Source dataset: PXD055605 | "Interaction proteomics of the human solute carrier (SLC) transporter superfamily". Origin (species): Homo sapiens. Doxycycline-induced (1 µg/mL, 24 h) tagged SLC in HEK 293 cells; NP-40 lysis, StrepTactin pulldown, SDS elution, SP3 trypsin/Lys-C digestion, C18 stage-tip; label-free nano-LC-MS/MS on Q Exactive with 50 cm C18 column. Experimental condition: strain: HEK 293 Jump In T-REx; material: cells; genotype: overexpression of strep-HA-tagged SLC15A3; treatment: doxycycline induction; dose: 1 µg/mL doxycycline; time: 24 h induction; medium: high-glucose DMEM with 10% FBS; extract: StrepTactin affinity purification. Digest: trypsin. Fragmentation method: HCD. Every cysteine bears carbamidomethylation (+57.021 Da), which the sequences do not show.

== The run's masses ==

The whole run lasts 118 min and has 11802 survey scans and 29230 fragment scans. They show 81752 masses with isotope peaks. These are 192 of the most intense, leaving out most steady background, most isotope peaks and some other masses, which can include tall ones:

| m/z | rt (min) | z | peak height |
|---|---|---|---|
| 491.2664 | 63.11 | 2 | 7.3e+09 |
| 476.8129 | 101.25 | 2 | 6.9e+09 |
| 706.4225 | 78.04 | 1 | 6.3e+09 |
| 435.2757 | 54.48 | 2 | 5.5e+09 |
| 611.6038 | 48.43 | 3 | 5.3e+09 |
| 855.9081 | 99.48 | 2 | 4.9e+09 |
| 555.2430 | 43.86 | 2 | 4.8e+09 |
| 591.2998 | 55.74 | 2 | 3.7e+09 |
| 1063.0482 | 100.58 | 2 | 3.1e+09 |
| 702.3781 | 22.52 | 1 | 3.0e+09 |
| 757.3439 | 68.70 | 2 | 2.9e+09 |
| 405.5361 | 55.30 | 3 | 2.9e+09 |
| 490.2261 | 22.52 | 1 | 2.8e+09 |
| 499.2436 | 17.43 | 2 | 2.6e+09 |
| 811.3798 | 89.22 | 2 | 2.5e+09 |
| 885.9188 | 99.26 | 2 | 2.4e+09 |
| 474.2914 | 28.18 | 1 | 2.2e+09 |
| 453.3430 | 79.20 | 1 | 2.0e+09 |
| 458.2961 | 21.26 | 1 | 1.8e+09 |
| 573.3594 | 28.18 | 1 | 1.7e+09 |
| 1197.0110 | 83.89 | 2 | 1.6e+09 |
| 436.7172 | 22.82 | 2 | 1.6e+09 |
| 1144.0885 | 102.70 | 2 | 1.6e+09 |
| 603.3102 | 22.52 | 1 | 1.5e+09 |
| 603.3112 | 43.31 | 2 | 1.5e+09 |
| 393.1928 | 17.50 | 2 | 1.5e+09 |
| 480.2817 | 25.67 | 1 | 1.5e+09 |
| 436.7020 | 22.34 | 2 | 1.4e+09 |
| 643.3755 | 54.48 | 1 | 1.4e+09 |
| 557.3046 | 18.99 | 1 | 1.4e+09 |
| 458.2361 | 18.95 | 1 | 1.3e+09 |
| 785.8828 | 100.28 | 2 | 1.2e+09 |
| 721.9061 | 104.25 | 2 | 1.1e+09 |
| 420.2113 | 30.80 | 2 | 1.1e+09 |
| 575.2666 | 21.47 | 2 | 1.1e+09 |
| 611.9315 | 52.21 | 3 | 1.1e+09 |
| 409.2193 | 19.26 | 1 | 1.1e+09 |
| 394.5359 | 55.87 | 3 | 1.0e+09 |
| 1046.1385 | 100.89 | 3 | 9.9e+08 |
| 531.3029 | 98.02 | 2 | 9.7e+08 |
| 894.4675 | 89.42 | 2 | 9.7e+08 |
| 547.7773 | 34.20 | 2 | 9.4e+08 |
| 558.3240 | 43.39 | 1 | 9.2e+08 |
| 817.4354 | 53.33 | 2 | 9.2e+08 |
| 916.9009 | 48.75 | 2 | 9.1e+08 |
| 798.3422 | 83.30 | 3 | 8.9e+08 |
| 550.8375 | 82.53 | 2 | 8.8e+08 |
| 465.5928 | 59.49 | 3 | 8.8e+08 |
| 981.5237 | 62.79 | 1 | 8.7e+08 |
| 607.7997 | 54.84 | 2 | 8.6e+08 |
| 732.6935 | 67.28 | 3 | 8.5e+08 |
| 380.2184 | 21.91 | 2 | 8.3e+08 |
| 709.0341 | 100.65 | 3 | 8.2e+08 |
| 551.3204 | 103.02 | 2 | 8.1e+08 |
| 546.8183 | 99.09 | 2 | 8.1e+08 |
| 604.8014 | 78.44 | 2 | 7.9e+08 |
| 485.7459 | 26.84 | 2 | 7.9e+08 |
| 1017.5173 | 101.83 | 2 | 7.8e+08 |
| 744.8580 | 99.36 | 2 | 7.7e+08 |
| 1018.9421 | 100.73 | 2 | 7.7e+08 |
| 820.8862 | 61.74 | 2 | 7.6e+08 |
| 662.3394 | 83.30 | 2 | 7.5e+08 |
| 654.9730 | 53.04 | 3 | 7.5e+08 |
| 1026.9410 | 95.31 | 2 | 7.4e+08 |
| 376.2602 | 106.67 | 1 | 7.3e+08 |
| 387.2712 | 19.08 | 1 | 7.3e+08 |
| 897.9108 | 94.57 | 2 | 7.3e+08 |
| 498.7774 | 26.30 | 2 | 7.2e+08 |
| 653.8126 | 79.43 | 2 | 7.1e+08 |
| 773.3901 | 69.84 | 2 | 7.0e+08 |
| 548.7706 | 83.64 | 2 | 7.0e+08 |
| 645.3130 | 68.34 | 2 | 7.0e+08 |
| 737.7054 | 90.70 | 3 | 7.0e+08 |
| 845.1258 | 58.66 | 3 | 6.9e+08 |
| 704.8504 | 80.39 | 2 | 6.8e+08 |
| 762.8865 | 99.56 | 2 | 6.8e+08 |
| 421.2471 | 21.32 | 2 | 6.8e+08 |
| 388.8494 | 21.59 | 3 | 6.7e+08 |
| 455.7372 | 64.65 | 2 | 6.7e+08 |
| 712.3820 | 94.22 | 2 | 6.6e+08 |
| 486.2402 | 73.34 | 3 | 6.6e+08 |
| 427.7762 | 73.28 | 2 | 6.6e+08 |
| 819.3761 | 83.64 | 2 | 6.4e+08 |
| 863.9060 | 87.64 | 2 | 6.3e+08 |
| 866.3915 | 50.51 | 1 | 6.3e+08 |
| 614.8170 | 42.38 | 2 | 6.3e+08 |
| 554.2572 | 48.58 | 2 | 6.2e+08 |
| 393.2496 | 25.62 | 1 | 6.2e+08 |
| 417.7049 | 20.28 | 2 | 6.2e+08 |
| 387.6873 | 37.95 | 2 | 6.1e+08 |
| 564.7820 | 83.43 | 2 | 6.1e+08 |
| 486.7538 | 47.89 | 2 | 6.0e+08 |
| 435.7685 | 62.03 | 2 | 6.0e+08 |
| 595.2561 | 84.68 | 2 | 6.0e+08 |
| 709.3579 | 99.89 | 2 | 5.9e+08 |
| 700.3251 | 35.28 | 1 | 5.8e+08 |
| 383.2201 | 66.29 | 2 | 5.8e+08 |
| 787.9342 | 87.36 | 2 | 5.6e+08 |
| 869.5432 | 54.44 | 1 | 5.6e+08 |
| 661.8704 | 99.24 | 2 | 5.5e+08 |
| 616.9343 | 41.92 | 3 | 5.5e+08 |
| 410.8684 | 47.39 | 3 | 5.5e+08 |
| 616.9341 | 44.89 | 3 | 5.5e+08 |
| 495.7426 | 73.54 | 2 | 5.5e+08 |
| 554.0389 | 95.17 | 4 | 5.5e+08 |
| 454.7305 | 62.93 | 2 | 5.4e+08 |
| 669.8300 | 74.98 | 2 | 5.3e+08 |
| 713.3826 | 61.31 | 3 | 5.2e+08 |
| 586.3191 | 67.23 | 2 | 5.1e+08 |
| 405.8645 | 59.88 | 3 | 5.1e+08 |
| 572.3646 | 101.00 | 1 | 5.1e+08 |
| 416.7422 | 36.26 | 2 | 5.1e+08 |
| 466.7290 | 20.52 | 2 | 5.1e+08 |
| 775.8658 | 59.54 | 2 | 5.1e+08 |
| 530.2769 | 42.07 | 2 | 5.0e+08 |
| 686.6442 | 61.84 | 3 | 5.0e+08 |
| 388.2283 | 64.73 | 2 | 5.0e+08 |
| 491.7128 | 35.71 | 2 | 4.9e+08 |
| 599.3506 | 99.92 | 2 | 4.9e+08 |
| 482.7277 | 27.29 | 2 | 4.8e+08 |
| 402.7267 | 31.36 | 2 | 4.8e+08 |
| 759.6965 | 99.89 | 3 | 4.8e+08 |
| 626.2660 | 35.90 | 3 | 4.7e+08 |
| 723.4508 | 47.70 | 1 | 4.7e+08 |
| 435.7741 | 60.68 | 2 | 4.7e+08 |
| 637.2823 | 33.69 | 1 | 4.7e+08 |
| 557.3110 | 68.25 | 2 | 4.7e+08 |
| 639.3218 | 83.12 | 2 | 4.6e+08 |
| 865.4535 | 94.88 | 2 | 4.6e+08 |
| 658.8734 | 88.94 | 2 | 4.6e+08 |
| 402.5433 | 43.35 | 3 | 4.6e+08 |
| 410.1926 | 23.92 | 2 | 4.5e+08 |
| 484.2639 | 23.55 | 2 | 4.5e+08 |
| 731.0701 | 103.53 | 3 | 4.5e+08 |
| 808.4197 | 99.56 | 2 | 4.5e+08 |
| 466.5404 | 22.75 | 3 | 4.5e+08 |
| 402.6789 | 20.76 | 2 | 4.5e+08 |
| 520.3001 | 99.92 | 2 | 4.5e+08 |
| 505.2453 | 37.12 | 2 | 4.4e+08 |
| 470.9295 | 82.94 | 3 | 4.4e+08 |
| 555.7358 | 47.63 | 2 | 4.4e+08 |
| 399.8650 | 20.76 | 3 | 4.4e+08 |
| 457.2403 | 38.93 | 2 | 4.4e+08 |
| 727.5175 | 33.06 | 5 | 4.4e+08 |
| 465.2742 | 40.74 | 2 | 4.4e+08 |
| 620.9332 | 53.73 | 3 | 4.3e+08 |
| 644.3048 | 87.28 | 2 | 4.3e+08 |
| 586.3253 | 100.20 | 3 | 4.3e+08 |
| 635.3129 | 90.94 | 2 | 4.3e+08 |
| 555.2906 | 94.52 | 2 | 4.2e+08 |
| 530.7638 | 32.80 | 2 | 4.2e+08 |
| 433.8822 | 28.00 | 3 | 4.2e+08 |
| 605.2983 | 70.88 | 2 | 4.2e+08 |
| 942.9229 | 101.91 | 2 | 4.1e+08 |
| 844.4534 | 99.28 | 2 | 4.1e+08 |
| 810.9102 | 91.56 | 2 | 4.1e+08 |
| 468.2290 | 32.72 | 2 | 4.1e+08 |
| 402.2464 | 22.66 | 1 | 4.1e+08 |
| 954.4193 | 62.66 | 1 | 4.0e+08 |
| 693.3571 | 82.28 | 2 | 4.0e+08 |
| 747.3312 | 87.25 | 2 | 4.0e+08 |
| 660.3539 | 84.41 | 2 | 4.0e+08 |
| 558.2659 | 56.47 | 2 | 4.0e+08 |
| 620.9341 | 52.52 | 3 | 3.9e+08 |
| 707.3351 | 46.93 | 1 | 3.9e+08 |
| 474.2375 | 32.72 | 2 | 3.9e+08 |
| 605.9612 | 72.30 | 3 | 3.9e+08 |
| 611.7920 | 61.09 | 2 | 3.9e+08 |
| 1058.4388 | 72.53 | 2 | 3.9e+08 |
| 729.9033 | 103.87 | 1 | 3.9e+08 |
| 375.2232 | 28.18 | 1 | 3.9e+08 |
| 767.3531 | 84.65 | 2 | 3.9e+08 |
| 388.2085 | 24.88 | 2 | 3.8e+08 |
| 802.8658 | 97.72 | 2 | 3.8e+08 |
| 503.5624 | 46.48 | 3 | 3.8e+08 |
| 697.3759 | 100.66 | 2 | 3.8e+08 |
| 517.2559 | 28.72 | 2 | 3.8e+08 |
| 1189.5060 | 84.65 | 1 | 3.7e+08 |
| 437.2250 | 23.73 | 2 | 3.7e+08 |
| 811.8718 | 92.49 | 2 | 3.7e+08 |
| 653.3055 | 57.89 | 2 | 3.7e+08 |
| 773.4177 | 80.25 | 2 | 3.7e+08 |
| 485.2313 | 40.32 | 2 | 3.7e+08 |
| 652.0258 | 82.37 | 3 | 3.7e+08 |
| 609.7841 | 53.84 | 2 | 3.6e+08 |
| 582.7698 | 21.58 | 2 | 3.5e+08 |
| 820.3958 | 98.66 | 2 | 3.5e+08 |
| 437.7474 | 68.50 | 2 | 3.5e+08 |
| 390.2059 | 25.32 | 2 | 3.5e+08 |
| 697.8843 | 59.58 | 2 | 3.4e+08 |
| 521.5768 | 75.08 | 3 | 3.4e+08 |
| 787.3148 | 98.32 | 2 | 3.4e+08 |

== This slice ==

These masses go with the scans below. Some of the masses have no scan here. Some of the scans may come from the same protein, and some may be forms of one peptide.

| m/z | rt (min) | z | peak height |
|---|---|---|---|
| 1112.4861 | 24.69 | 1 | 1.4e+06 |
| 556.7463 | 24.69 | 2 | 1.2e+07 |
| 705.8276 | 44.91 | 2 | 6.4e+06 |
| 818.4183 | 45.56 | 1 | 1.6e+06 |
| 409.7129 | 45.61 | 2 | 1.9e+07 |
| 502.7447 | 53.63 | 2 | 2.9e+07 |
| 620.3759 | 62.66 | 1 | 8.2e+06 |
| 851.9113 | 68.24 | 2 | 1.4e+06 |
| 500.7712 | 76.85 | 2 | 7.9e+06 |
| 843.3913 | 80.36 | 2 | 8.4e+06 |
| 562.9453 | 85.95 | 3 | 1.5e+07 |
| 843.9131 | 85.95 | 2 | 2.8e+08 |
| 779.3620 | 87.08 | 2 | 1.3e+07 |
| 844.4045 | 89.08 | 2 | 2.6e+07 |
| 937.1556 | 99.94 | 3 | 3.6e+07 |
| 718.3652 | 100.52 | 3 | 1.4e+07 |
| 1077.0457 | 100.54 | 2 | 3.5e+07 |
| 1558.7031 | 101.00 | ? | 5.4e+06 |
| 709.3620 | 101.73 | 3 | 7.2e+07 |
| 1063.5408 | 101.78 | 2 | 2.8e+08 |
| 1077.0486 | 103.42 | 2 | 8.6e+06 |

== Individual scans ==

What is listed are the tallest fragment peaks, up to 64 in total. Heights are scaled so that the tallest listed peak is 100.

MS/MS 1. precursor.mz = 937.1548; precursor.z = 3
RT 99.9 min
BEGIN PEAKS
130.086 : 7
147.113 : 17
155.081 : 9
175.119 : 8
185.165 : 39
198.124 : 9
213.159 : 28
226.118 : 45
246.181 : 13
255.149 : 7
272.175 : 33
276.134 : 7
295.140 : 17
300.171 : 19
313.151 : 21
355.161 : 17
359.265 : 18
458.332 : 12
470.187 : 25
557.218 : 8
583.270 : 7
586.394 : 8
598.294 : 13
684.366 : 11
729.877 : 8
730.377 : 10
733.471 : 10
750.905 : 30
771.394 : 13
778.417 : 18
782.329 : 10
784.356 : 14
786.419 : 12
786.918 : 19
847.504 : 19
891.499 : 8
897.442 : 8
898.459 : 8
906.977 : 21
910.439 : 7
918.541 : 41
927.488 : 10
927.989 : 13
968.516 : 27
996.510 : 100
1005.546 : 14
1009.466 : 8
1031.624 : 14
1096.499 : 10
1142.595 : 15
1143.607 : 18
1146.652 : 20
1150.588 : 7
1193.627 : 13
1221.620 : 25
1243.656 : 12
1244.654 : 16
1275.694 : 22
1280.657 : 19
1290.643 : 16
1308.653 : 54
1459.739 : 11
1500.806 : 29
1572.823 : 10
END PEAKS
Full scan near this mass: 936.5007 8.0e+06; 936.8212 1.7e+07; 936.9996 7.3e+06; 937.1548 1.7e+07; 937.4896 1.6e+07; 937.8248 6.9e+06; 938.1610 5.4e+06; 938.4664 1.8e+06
Fragment annotation: 147.113 y1 +K, 246.181 y2 +V, 359.265 y3 +L, 458.332 y4 +V, 586.394 y5 +Q, 847.504 y7 +NF, 918.541 y8 +A, 1031.624 y9 +I, 1146.652 y10 +D, 1275.694 y11 +E, 1500.806 y13 +PQ, 750.905 y13++, 906.977 y17++, 213.159 b2 +VL, 684.366 b6, 771.394 b7 +S, 996.510 b9 +PQ, 1150.588 b11 +PG, 1221.620 b12 +A, 1308.653 b13 +S, 130.086 y1-NH3, 898.459 y17-NH3++, 1290.643 b13-H2O, 185.165 a2, 968.516 a9, 1193.627 a12, 1280.657 a13, 155.081 int. PG, 198.124 int. PQ-CO, 226.118 int. PQ, 276.134 int. FQ, 295.140 int. SPQ-H2O, 313.151 int. SPQ, 355.161 int. PQE, 470.187 int. PQED, 583.270 int. PQEDI
Call: VLADERSPQPGASPQEDIANFQVLVK at M+1
Confidence in the match: near certain

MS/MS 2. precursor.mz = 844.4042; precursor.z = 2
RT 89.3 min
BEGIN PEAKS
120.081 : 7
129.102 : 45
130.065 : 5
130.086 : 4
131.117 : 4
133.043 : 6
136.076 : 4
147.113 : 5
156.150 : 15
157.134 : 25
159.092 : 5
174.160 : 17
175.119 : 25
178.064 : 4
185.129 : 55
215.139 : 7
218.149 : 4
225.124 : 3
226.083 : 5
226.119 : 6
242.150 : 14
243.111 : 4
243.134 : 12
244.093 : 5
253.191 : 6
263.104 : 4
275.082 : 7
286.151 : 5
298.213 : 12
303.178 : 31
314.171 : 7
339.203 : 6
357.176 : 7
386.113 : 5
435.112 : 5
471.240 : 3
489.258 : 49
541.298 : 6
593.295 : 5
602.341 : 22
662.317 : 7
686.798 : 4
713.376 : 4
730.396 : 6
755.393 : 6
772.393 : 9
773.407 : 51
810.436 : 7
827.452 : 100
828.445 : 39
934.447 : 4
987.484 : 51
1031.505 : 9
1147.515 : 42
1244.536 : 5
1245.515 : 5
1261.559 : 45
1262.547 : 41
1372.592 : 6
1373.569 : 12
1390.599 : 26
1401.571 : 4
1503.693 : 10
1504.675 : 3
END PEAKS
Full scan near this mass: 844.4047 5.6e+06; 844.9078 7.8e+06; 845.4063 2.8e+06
Fragment annotation: 175.119 y1 +R, 303.178 y2 +Q, 489.258 y3 +W, 602.341 y4 +L, 730.396 y5 +Q, 827.452 y6 +P, 987.484 y7 +C, 1147.515 y8 +C, 1262.547 y9 +N[Deamidated], 1390.599 y10 +Q, 1503.693 y11 +L, 185.129 b2 +LA, 298.213 b3 +L, 541.298 b5 +QN[Deamidated], 286.151 y2-NH3, 713.376 y5-NH3, 1245.515 y9-NH3, 1373.569 y10-NH3, 157.134 a2, 226.119 int. PQ, 242.150 int. LQ, 244.093 int. QN[Deamidated], 339.203 int. PQL, 357.176 int. LQN[Deamidated], 133.043 immonium C(cam), 159.092 immonium W
Call: LALQN[Deamidated]CCPQLWQR
Confidence in the match: very likely
Also possible: LALQ[Deamidated]NCCPQLWQR [long shot]
The fragments leave the site open.

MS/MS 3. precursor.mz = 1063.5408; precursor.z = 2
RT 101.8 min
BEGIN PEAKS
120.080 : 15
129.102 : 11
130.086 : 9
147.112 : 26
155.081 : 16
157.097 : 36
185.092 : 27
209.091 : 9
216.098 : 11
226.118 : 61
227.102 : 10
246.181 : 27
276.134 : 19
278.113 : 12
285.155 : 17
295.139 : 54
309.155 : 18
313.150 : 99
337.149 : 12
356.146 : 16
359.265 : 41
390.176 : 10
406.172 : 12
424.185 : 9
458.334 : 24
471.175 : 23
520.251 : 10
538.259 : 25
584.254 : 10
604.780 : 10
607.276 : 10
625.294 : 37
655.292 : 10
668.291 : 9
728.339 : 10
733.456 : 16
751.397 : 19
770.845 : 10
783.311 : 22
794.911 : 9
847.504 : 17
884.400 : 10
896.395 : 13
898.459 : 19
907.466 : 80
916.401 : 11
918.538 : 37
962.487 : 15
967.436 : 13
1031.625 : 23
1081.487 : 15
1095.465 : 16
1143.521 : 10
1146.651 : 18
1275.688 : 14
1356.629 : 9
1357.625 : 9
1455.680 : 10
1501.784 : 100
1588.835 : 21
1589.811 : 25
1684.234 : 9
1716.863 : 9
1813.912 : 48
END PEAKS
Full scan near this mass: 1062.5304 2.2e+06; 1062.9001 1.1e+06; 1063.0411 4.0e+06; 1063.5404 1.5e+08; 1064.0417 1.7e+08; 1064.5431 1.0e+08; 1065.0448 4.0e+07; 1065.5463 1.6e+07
Fragment annotation: 147.112 y1 +K, 246.181 y2 +V, 359.265 y3 +L, 458.334 y4 +V, 733.456 y6 +FQ, 847.504 y7 +N, 918.538 y8 +A, 1031.625 y9 +I, 1146.651 y10 +D, 1275.688 y11 +E, 1501.784 y13 +PQ[Deamidated], 751.397 y13++, 1588.835 y14 +S, 794.911 y14++, 1716.863 y16 +GA, 1813.912 y17 +P, 907.466 y17++, 185.092 b2 +SP, 313.150 b3 +Q, 538.259 b6 +PGA, 625.294 b7 +S, 1095.465 b11, 129.102 y1-H2O, 130.086 y1-NH3, 898.459 y17-H2O++, 962.487 y18-H2O++, 295.139 b3-H2O, 520.251 b6-H2O, 607.276 b7-H2O, 157.097 a2, 285.155 a3, 155.081 int. PG, 216.098 int. GAS, 226.118 int. PQ, 227.102 int. PQ[Deamidated], 276.134 int. FQ, 356.146 int. PQ[Deamidated]E, 390.176 int. NFQ, 471.175 int. PQ[Deamidated]ED, 584.254 int. PQ[Deamidated]EDI, 655.292 int. PQ[Deamidated]EDIA, 120.080 immonium F
Call: SPQPGASPQ[Deamidated]EDIANFQVLVK
Confidence in the match: very likely

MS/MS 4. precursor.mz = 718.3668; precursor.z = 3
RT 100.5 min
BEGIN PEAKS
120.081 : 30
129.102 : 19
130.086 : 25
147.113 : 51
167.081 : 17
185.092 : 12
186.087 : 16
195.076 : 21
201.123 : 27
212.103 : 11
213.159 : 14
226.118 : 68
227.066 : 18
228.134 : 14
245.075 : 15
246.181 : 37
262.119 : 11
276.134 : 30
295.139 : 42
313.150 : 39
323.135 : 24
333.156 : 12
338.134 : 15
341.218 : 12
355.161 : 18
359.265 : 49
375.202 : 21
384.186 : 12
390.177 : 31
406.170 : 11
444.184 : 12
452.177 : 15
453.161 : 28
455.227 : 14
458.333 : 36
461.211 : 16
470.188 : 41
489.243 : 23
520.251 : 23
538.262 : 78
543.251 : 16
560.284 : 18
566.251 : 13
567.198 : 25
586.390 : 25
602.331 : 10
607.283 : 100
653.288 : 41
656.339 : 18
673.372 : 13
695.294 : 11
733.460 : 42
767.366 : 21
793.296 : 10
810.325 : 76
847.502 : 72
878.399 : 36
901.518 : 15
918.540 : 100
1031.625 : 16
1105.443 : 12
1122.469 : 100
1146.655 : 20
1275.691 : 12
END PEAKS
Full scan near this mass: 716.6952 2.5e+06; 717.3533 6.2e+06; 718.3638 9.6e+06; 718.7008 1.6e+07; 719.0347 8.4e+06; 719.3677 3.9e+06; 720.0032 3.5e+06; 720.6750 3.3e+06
Against scan 3, the neutral mass is about 27.01 Da heavier. Recurring here: scan 3's y3, y4, y6, y7, y8, y9, y10 and y11. Moved by the same mass: scan 3's b11 to 1122.469.
Fragment annotation: 147.113 y1 +K, 246.181 y2 +V, 359.265 y3 +L, 458.333 y4 +V, 586.390 y5 +Q, 733.460 y6 +F, 847.502 y7 +N, 918.540 y8 +A, 1031.625 y9 +I, 1146.655 y10 +D, 1275.691 y11 +E, 185.092 b2 +SP, 313.150 b3 +Q, 538.262 b6 +PGA, 653.288 b7 +S[Formyl], 878.399 b9 +PQ, 1122.469 b11 +ED, 129.102 y1-H2O, 130.086 y1-NH3, 901.518 y8-NH3, 167.081 b2-H2O, 295.139 b3-H2O, 520.251 b6-H2O, 1105.443 b11-NH3, 186.087 int. AN, 213.159 int. VL, 226.118 int. PQ, 227.066 int. ED-H2O, 228.134 int. QV, 245.075 int. ED, 262.119 int. NF, 276.134 int. FQ, 333.156 int. ANF, 341.218 int. QVL, 355.161 int. PQE, 375.202 int. FQV, 390.177 int. NFQ, 461.211 int. ANFQ, 470.188 int. S[Formyl]PQE, 489.243 int. NFQV, 120.081 immonium F
Call: SPQPGAS[Formyl]PQEDIANFQVLVK
Confidence in the match: very likely

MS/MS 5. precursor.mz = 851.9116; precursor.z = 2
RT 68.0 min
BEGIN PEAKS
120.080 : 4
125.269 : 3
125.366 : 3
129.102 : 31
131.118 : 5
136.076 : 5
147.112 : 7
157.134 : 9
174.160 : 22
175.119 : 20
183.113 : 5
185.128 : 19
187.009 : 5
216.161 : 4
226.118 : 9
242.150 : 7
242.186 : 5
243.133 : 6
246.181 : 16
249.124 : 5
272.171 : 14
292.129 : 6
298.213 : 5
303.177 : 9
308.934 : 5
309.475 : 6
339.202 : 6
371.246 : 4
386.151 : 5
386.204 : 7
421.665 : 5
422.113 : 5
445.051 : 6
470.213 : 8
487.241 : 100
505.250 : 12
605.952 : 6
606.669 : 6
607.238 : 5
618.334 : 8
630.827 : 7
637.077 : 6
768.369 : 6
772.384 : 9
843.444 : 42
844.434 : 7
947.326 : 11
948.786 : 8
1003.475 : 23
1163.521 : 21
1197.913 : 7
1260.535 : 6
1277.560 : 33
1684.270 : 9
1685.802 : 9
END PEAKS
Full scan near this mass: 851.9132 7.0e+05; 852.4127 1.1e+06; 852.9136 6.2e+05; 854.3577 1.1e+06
Compared with scan 2, the neutral mass is about 15.01 Da heavier. Shared peaks include scan 2's b2, b3, y1 and y2.
Fragment annotation: 175.119 y1 +R, 303.177 y2 +Q, 505.250 y3 +W[Oxidation], 618.334 y4 +L, 843.444 y6 +PQ, 1003.475 y7 +C, 185.128 b2 +LA, 298.213 b3 +L, 487.241 y3-H2O, 157.134 a2, 339.202 int. PQL, 386.151 int. CPQ
Call: LALQNCCPQLW[Oxidation]QR
Confidence in the match: very likely

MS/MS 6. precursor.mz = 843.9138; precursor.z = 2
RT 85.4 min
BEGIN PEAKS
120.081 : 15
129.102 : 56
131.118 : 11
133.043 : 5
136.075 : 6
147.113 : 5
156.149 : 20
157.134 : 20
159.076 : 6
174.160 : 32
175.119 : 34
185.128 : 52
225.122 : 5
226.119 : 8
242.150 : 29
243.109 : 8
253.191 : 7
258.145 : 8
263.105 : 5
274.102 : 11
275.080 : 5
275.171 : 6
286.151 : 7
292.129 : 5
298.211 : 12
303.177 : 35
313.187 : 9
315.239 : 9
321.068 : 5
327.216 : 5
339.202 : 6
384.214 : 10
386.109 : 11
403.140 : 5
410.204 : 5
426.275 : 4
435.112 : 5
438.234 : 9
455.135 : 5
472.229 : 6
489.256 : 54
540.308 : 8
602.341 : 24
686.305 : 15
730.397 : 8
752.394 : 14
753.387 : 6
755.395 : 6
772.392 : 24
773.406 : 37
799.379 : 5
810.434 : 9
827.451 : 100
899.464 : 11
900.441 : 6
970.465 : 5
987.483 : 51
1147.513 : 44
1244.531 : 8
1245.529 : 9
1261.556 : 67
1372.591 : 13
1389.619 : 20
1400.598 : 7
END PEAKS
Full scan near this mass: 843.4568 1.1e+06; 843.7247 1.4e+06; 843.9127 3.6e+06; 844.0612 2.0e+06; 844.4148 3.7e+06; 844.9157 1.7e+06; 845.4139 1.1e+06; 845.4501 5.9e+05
Relative to scan 2, the neutral mass is about 0.98 Da lighter. The peaks in common include scan 2's y1, y2, y3, y4, y5, y6, y7 and y8. Moved by the same mass: that scan's b5 to 540.308, y9 to 1261.556, y10 to 1389.619.
Fragment annotation: 175.119 y1 +R, 303.177 y2 +Q, 489.256 y3 +W, 602.341 y4 +L, 730.397 y5 +Q, 827.451 y6 +P, 987.483 y7 +C, 1147.513 y8 +C, 1261.556 y9 +N, 1389.619 y10 +Q, 185.128 b2 +LA, 298.211 b3 +L, 426.275 b4 +Q, 540.308 b5 +N, 286.151 y2-NH3, 472.229 y3-NH3, 970.465 y7-NH3, 1244.531 y9-NH3, 1372.591 y10-NH3, 157.134 a2, 226.119 int. PQ, 242.150 int. LQ, 243.109 int. QN, 275.080 int. NC, 313.187 int. ALQ, 321.068 int. CC, 339.202 int. PQL, 403.140 int. QNC, 435.112 int. NCC, 133.043 immonium C(cam), 1245.529 y9-NH3 isotope
Call: LALQNCCPQLWQR
Confidence in the match: near certain

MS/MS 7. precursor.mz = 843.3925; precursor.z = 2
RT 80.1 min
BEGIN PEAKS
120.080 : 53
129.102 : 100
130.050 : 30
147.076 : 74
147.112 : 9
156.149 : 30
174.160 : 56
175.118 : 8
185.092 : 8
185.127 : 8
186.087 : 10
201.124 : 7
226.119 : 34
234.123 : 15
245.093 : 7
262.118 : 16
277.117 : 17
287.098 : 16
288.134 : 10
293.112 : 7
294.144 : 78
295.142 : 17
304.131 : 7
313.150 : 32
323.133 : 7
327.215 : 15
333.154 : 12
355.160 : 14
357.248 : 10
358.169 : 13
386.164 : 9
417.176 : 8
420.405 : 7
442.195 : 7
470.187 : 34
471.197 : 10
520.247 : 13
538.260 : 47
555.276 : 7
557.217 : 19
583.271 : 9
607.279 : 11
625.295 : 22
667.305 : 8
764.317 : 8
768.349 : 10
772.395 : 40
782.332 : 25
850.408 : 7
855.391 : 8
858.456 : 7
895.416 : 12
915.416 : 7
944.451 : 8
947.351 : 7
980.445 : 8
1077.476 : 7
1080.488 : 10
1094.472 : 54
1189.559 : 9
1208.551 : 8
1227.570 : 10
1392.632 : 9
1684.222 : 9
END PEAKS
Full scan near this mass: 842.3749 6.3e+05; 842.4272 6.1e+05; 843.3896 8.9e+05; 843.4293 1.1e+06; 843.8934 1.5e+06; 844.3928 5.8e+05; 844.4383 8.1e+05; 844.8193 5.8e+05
Relative to scan 3, the neutral mass is about 440.30 Da lighter. Recurring here: scan 3's b2, b3, b6 and b7.
Fragment annotation: 147.076 y1 +Q, 294.144 y2 +F, 185.092 b2 +SP, 313.150 b3 +Q, 538.260 b6 +PGA, 625.295 b7 +S, 850.408 b9 +PQ, 1094.472 b11 +ED, 1392.632 b14 +IAN, 130.050 y1-NH3, 277.117 y2-NH3, 295.142 b3-H2O, 520.247 b6-H2O, 607.279 b7-H2O, 185.127 int. IA, 186.087 int. AN, 226.119 int. PQ, 234.123 int. NF-CO, 262.118 int. NF, 333.154 int. ANF, 355.160 int. PQE, 442.195 int. SPQE, 470.187 int. PQED, 583.271 int. PQEDI, 120.080 immonium F
Call: SPQPGASPQEDIANFQ
Confidence in the match: near certain

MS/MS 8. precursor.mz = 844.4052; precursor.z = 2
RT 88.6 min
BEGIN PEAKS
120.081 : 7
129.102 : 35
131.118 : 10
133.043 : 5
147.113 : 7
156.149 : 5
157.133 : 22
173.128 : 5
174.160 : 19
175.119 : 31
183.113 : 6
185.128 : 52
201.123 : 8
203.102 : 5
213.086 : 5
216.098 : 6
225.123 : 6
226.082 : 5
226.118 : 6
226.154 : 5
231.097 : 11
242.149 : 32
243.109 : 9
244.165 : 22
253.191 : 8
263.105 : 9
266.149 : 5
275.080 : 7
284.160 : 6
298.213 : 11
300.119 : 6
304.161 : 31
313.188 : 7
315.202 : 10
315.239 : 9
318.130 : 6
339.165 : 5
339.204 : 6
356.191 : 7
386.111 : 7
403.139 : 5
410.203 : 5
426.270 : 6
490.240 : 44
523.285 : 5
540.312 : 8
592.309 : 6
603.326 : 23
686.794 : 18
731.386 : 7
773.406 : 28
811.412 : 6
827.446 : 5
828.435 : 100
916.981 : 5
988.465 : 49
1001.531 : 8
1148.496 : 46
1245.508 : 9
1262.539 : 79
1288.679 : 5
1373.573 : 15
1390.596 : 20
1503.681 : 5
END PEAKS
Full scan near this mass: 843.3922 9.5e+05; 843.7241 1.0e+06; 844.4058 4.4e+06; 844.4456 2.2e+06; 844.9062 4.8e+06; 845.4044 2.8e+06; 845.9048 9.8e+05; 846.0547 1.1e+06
Same precursor as scan 2. A modification may sit on another residue here, which would move the fragments between the two sites. The peaks in common include that scan's b2, b3, y1, y9, y10 and y11.
Fragment annotation: 175.119 y1 +R, 304.161 y2 +Q[Deamidated], 490.240 y3 +W, 603.326 y4 +L, 731.386 y5 +Q, 828.435 y6 +P, 988.465 y7 +C, 1148.496 y8 +C, 1262.539 y9 +N, 1390.596 y10 +Q, 1503.681 y11 +L, 185.128 b2 +LA, 298.213 b3 +L, 426.270 b4 +Q, 540.312 b5 +N, 811.412 y6-NH3, 1245.508 y9-NH3, 1373.573 y10-NH3, 523.285 b5-NH3, 157.133 a2, 226.118 int. PQ, 242.149 int. LQ, 243.109 int. QN, 275.080 int. NC, 313.188 int. ALQ, 339.204 int. PQL, 356.191 int. LQN, 403.139 int. QNC, 133.043 immonium C(cam)
Call: LALQNCCPQLWQ[Deamidated]R
Confidence in the match: near certain

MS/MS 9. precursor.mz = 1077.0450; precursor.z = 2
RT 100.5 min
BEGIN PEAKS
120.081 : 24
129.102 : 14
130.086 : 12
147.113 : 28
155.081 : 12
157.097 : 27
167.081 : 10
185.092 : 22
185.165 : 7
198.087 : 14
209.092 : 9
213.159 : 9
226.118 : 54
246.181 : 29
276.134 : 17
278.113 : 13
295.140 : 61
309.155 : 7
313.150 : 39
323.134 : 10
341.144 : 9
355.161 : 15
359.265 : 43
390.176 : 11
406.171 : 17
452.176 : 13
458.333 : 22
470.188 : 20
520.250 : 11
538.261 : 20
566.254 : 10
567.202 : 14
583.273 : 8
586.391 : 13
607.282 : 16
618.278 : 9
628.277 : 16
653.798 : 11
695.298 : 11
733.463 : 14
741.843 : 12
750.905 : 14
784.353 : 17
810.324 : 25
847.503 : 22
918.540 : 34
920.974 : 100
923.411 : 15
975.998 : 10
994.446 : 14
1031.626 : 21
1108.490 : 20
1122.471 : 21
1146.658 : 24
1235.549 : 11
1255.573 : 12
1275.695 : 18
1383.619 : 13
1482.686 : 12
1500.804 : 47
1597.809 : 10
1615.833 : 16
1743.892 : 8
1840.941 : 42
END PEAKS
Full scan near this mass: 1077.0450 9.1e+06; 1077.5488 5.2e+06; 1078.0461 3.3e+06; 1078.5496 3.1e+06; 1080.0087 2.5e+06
Same neutral mass as scan 4, in a different charge state and at about the same time. The peaks in common include scan 4's y4, y5, y6, y7, y8, y9, y10 and y11.
Fragment annotation: 147.113 y1 +K, 246.181 y2 +V, 359.265 y3 +L, 458.333 y4 +V, 586.391 y5 +Q, 733.463 y6 +F, 847.503 y7 +N, 918.540 y8 +A, 1031.626 y9 +I, 1146.658 y10 +D, 1275.695 y11 +E, 1500.804 y13 +PQ, 750.905 y13++, 1615.833 y14 +S[Formyl], 1743.892 y16 +GA, 1840.941 y17 +P, 920.974 y17++, 185.092 b2 +SP, 313.150 b3 +Q, 538.261 b6 +PGA, 1122.471 b11, 1235.549 b12 +I, 129.102 y1-H2O, 130.086 y1-NH3, 1597.809 y14-H2O, 975.998 y18-H2O++, 167.081 b2-H2O, 295.140 b3-H2O, 520.250 b6-H2O, 157.097 a2, 155.081 int. PG, 185.165 int. VL-CO, 213.159 int. VL, 226.118 int. PQ, 276.134 int. FQ, 323.134 int. S[Formyl]PQ-H2O, 341.144 int. S[Formyl]PQ, 355.161 int. PQE, 390.176 int. NFQ, 470.188 int. S[Formyl]PQE, 566.254 int. PQPGAS[Formyl], 583.273 int. PQEDI, 120.081 immonium F
Call: SPQPGAS[Formyl]PQEDIANFQVLVK
Confidence in the match: very likely

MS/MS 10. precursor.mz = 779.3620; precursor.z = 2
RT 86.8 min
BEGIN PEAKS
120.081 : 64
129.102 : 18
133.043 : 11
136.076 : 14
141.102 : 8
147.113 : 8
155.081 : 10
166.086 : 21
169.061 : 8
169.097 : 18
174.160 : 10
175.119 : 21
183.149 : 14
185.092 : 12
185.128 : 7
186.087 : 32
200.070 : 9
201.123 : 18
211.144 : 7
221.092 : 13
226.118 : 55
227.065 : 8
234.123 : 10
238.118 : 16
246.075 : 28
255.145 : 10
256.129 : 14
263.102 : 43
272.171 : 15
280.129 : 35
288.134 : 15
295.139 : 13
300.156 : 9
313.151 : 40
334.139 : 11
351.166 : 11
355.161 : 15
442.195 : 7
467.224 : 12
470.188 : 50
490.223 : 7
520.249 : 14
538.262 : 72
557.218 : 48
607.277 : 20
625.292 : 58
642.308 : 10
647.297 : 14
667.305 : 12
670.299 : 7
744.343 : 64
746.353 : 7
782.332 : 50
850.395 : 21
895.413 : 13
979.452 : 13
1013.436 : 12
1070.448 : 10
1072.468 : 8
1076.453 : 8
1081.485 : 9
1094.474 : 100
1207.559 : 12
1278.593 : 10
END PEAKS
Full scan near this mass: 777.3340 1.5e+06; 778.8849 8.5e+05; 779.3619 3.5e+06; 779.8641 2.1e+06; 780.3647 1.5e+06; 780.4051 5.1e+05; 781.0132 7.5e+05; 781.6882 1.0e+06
Relative to scan 7, the neutral mass is about 128.06 Da lighter. Recurring here: scan 7's b2, b3, b6, b7 and b11. Shifted by that mass: that scan's y2 to 166.086 (y1 here).
Fragment annotation: 166.086 y1 +F, 280.129 y2 +N, 351.166 y3 +A, 185.092 b2 +SP, 313.151 b3 +Q, 467.224 b5 +PG, 538.262 b6 +A, 625.292 b7 +S, 979.452 b10 +PQE, 1094.474 b11 +D, 1207.559 b12 +I, 1278.593 b13 +A, 263.102 y2-NH3, 334.139 y3-NH3, 295.139 b3-H2O, 520.249 b6-H2O, 607.277 b7-H2O, 155.081 int. PG, 185.128 int. IA, 186.087 int. AN, 226.118 int. PQ, 238.118 int. ASP-H2O, 256.129 int. ASP, 300.156 int. DIA, 355.161 int. PQE, 442.195 int. SPQE, 470.188 int. PQED, 120.081 immonium F
Call: SPQPGASPQEDIANF
Confidence in the match: near certain

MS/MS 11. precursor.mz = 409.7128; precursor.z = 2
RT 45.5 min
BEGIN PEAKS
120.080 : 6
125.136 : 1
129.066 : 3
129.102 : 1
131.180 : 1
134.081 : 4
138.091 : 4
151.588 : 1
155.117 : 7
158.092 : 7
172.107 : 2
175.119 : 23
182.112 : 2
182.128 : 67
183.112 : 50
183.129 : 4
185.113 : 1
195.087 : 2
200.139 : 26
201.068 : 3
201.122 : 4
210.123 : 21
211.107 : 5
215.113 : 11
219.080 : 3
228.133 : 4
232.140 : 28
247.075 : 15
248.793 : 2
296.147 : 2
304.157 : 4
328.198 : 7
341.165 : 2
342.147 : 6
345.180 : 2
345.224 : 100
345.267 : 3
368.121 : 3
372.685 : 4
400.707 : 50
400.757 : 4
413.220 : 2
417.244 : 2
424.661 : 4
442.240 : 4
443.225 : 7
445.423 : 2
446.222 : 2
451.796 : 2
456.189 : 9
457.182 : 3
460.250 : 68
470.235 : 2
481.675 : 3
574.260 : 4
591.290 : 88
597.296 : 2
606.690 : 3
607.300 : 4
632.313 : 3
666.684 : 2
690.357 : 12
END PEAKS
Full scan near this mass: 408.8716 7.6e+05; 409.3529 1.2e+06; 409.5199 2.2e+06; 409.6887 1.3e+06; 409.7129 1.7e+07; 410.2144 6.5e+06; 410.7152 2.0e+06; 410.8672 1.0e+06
Fragment annotation: 175.119 y1 +R, 232.140 y2 +G, 345.224 y3 +L, 460.250 y4 +D, 591.290 y5 +M, 296.147 y5++, 690.357 y6 +V, 228.133 b2 +QV, 158.092 y1-NH3, 215.113 y2-NH3, 328.198 y3-NH3, 442.240 y4-H2O, 443.225 y4-NH3, 574.260 y5-NH3, 210.123 b2-H2O, 211.107 b2-NH3, 341.165 b3-H2O, 342.147 b3-NH3, 456.189 b4-H2O, 200.139 a2, 400.707 precursor-H2O++, 219.080 int. MD-CO, 247.075 int. MD
Call: QVMDLGR
Confidence in the match: near certain

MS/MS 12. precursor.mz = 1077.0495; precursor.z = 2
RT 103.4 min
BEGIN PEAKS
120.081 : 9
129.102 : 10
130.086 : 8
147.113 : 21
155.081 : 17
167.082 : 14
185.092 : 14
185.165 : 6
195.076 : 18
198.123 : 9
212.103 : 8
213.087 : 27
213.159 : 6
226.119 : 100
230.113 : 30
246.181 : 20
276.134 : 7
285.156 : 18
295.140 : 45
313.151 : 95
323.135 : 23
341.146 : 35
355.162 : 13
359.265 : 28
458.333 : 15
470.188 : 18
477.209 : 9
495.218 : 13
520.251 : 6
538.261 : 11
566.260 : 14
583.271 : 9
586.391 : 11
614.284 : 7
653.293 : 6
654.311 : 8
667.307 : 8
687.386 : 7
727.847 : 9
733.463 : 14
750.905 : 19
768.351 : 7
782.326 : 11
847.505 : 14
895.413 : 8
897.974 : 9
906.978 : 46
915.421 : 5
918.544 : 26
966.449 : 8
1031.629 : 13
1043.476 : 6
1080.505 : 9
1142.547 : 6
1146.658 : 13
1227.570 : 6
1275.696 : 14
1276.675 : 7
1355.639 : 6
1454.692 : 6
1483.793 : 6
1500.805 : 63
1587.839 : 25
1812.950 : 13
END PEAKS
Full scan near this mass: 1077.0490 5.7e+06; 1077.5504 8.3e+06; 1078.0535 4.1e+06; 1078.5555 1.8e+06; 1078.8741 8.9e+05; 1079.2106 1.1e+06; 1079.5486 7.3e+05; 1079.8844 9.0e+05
Same neutral mass as scan 4, at another charge, but 3 min later. A modification may sit on another residue here, which would move the fragments between the two sites. The peaks in common include that scan's y4, y5, y6, y7, y8, y9, y10 and y11.
Fragment annotation: 147.113 y1 +K, 246.181 y2 +V, 359.265 y3 +L, 458.333 y4 +V, 586.391 y5 +Q, 733.463 y6 +F, 847.505 y7 +N, 918.544 y8 +A, 1031.629 y9 +I, 1146.658 y10 +D, 1275.696 y11 +E, 1500.805 y13 +PQ, 750.905 y13++, 1587.839 y14 +S, 1812.950 y17 +PGA, 906.978 y17++, 213.087 b2 +[Formyl]-SP, 341.146 b3 +Q, 495.218 b5 +PG, 566.260 b6 +A, 653.293 b7 +S, 129.102 y1-H2O, 130.086 y1-NH3, 1483.793 y13-NH3, 897.974 y17-H2O++, 195.076 b2-H2O, 323.135 b3-H2O, 477.209 b5-H2O, 185.092 a2, 313.151 a3, 538.261 a6, 155.081 int. PG, 185.165 int. VL-CO, 198.123 int. PQ-CO, 213.159 int. VL, 226.119 int. PQ, 276.134 int. FQ, 355.162 int. PQE, 470.188 int. PQED, 583.271 int. PQEDI, 654.311 int. PQEDIA, 120.081 immonium F
Call: [Formyl]-SPQPGASPQEDIANFQVLVK
Confidence in the match: toss-up
Also possible: S[Formyl]PQPGASPQEDIANFQVLVK [long shot]
The fragments leave the site open.

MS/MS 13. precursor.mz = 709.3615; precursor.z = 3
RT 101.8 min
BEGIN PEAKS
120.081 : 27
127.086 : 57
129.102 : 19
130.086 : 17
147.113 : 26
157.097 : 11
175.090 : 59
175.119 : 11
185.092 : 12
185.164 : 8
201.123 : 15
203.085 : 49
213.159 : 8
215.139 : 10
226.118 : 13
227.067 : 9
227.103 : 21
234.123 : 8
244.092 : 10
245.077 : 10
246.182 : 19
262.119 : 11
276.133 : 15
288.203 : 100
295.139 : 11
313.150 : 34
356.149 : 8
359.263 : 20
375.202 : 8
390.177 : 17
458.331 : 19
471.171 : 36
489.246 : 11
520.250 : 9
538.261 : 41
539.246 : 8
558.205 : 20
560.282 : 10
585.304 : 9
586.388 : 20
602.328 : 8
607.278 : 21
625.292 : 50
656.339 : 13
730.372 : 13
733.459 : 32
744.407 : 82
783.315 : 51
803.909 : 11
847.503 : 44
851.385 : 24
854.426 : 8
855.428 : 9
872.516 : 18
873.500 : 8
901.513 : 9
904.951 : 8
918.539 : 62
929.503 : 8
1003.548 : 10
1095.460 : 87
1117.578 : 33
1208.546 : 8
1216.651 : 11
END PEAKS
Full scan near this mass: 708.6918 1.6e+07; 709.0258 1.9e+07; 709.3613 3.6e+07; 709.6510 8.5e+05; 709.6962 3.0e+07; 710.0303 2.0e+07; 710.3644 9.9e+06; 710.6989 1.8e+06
The same neutral mass as scan 3, at another charge and at about the same time. Recurring here: scan 3's b11, y1, y2, y3, y4, y6, y7 and y8.
Fragment annotation: 147.113 y1 +K, 246.182 y2 +V, 359.263 y3 +L, 458.331 y4 +V, 586.388 y5 +Q, 733.459 y6 +F, 847.503 y7 +N, 918.539 y8 +A, 185.092 b2 +SP, 313.150 b3 +Q, 538.261 b6 +PGA, 625.292 b7 +S, 851.385 b9 +PQ[Deamidated], 1095.460 b11 +ED, 1208.546 b12 +I, 129.102 y1-H2O, 130.086 y1-NH3, 901.513 y8-NH3, 295.139 b3-H2O, 520.250 b6-H2O, 607.278 b7-H2O, 157.097 a2, 185.164 int. VL-CO, 213.159 int. VL, 226.118 int. PQ, 227.067 int. ED-H2O, 227.103 int. PQ[Deamidated], 234.123 int. NF-CO, 245.077 int. ED, 262.119 int. NF, 276.133 int. FQ, 375.202 int. FQV, 390.177 int. NFQ, 471.171 int. PQ[Deamidated]ED, 489.246 int. NFQV, 539.246 int. PGASPQ[Deamidated], 120.081 immonium F
Call: SPQPGASPQ[Deamidated]EDIANFQVLVK
Confidence in the match: very likely

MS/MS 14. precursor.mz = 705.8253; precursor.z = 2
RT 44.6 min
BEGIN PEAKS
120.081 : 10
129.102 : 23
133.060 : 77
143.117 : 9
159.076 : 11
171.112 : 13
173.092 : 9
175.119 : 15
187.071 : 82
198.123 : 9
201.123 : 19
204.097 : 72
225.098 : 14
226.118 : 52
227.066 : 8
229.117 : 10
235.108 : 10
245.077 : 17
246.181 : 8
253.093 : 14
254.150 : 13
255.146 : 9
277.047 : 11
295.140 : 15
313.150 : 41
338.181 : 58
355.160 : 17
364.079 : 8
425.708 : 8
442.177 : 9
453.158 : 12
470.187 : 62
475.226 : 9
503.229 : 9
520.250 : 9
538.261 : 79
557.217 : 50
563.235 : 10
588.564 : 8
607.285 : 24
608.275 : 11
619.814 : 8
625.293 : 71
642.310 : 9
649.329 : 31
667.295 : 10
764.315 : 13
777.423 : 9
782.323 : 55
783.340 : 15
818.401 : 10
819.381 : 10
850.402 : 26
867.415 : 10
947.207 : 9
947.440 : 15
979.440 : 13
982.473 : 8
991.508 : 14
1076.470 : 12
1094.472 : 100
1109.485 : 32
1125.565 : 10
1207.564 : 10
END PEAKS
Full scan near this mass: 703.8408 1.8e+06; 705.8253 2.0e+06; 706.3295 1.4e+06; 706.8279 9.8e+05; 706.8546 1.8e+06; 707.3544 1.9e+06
Against scan 10, this peptide measures about 147.07 Da lighter. Shared peaks include that scan's b3, b6, b7, b10, b11 and b12. Shifted by that mass: that scan's y2 to 133.060 (y1 here), y3 to 204.097 (y2 here).
Fragment annotation: 133.060 y1 +N, 204.097 y2 +A, 313.150 b3 +SPQ, 538.261 b6 +PGA, 625.293 b7 +S, 850.402 b9 +PQ, 979.440 b10 +E, 1094.472 b11 +D, 1207.564 b12 +I, 187.071 y2-NH3, 295.140 b3-H2O, 520.250 b6-H2O, 607.285 b7-H2O, 1076.470 b11-H2O, 159.076 int. AS, 198.123 int. PQ-CO, 201.123 int. DI-CO, 226.118 int. PQ, 227.066 int. ED-H2O, 229.117 int. DI, 245.077 int. ED, 355.160 int. PQE, 470.187 int. PQED
Call: SPQPGASPQEDIAN
Confidence in the match: near certain

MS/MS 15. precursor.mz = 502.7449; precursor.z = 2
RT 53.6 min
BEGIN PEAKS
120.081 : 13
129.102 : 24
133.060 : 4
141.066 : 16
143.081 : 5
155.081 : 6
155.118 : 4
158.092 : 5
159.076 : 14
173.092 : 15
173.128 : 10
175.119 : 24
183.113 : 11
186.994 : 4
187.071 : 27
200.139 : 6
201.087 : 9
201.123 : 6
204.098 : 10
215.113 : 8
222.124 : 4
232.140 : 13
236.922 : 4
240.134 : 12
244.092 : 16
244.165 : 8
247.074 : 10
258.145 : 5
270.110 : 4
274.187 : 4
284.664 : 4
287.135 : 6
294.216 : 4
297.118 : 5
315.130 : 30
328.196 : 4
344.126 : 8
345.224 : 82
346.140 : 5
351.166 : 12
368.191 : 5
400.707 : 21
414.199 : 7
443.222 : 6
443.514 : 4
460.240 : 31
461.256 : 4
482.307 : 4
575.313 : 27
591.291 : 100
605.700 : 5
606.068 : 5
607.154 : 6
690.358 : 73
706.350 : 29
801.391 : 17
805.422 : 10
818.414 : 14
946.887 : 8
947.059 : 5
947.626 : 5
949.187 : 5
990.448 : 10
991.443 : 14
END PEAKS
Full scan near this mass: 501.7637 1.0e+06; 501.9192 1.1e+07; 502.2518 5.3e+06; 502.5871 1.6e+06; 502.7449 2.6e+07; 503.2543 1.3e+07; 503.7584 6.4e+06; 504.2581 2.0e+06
Against scan 11, the neutral mass is about 186.06 Da heavier. The peaks in common include scan 11's y1, y2, y3, y5 and y6. Moved by the same mass: that scan's b2 to 414.199 (b4 here).
Fragment annotation: 175.119 y1 +R, 232.140 y2 +G, 345.224 y3 +L, 591.291 y5 +MD, 690.358 y6 +V, 818.414 y7 +Q, 187.071 b2 +AD, 315.130 b3 +Q, 414.199 b4 +V, 158.092 y1-NH3, 215.113 y2-NH3, 328.196 y3-NH3, 443.222 y4-NH3, 801.391 y7-NH3, 400.707 y7-H2O++, 297.118 b3-H2O, 159.076 a2, 287.135 a3, 244.092 int. DQ, 247.074 int. MD, 346.140 int. VMD
Call: ADQVMDLGR
Confidence in the match: near certain

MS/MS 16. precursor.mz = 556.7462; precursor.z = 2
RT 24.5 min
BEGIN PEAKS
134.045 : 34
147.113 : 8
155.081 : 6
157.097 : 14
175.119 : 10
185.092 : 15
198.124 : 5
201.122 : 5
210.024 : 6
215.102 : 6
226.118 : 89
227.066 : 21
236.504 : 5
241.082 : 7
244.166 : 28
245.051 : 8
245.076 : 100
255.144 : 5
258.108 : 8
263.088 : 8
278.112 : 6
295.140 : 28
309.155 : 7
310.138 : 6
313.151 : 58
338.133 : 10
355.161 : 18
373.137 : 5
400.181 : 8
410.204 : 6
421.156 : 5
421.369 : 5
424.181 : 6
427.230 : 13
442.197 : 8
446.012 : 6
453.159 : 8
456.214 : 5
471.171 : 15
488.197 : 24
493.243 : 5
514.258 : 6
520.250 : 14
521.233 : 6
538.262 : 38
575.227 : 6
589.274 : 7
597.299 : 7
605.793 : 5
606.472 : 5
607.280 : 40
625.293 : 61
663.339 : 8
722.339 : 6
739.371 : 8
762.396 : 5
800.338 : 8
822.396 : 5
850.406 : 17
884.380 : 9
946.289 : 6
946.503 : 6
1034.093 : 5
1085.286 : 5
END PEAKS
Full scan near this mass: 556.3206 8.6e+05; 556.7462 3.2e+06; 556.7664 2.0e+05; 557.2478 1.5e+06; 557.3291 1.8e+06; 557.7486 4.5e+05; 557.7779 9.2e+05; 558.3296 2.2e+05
Against scan 14, this peptide measures about 298.16 Da lighter. Recurring here: scan 14's b3, b6, b7 and b9.
Fragment annotation: 134.045 y1 +D, 263.088 y2 +E, 488.197 y4 +PQ, 575.227 y5 +S, 800.338 y8 +PGA, 185.092 b2 +SP, 313.151 b3 +Q, 410.204 b4 +P, 538.262 b6 +GA, 625.293 b7 +S, 722.339 b8 +P, 850.406 b9 +Q, 245.076 y2-H2O, 373.137 y3-H2O, 471.171 y4-NH3, 295.140 b3-H2O, 520.250 b6-H2O, 521.233 b6-NH3, 607.280 b7-H2O, 157.097 a2, 597.299 a7, 155.081 int. PG, 198.124 int. PQ-CO, 226.118 int. PQ, 258.108 int. QE, 355.161 int. PQE
Call: SPQPGASPQED
Confidence in the match: near certain

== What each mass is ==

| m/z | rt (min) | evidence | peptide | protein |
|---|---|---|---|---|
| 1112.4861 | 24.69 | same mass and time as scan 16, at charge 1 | SPQPGASPQED | SLC15A3 |
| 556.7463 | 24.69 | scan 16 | SPQPGASPQED | SLC15A3 |
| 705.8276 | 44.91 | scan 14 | SPQPGASPQEDIAN | SLC15A3 |
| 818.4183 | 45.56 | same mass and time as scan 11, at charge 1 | QVMDLGR | SLC15A3 |
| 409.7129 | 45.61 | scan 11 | QVMDLGR | SLC15A3 |
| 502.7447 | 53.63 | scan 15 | ADQVMDLGR | SLC15A3 |
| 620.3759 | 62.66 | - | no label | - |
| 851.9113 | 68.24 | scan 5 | LALQNCCPQLW[Oxidation]QR | SLC15A3 |
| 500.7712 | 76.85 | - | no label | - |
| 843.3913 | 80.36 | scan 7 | SPQPGASPQEDIANFQ | SLC15A3 |
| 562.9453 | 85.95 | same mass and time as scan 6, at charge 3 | LALQNCCPQLWQR | SLC15A3 |
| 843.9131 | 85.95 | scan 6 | LALQNCCPQLWQR | SLC15A3 |
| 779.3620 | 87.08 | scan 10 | SPQPGASPQEDIANF | SLC15A3 |
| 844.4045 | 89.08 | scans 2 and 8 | LALQNCCPQLWQ[Deamidated]R | SLC15A3 |
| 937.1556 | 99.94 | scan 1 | VLADERSPQPGASPQEDIANFQVLVK at M+1 | SLC15A3 |
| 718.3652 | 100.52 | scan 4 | SPQPGAS[Formyl]PQEDIANFQVLVK | SLC15A3 |
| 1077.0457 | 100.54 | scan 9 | SPQPGAS[Formyl]PQEDIANFQVLVK | SLC15A3 |
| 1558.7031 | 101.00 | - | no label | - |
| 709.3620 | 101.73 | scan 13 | SPQPGASPQ[Deamidated]EDIANFQVLVK | SLC15A3 |
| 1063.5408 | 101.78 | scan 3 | SPQPGASPQ[Deamidated]EDIANFQVLVK | SLC15A3 |
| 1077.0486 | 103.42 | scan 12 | [Formyl]-SPQPGASPQEDIANFQVLVK (site uncertain) | SLC15A3 |

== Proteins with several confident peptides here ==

- Scans 1, 2, 3, 4, 5, 6, 7, 8, 9, 10, 11, 12, 13, 14, 15 and 16: 9 peptides of Solute carrier family 15 member 3 (SLC15A3, Q8IY34). These scans cover residues 184-192, 267-279 and 290-315 of its 581 residues.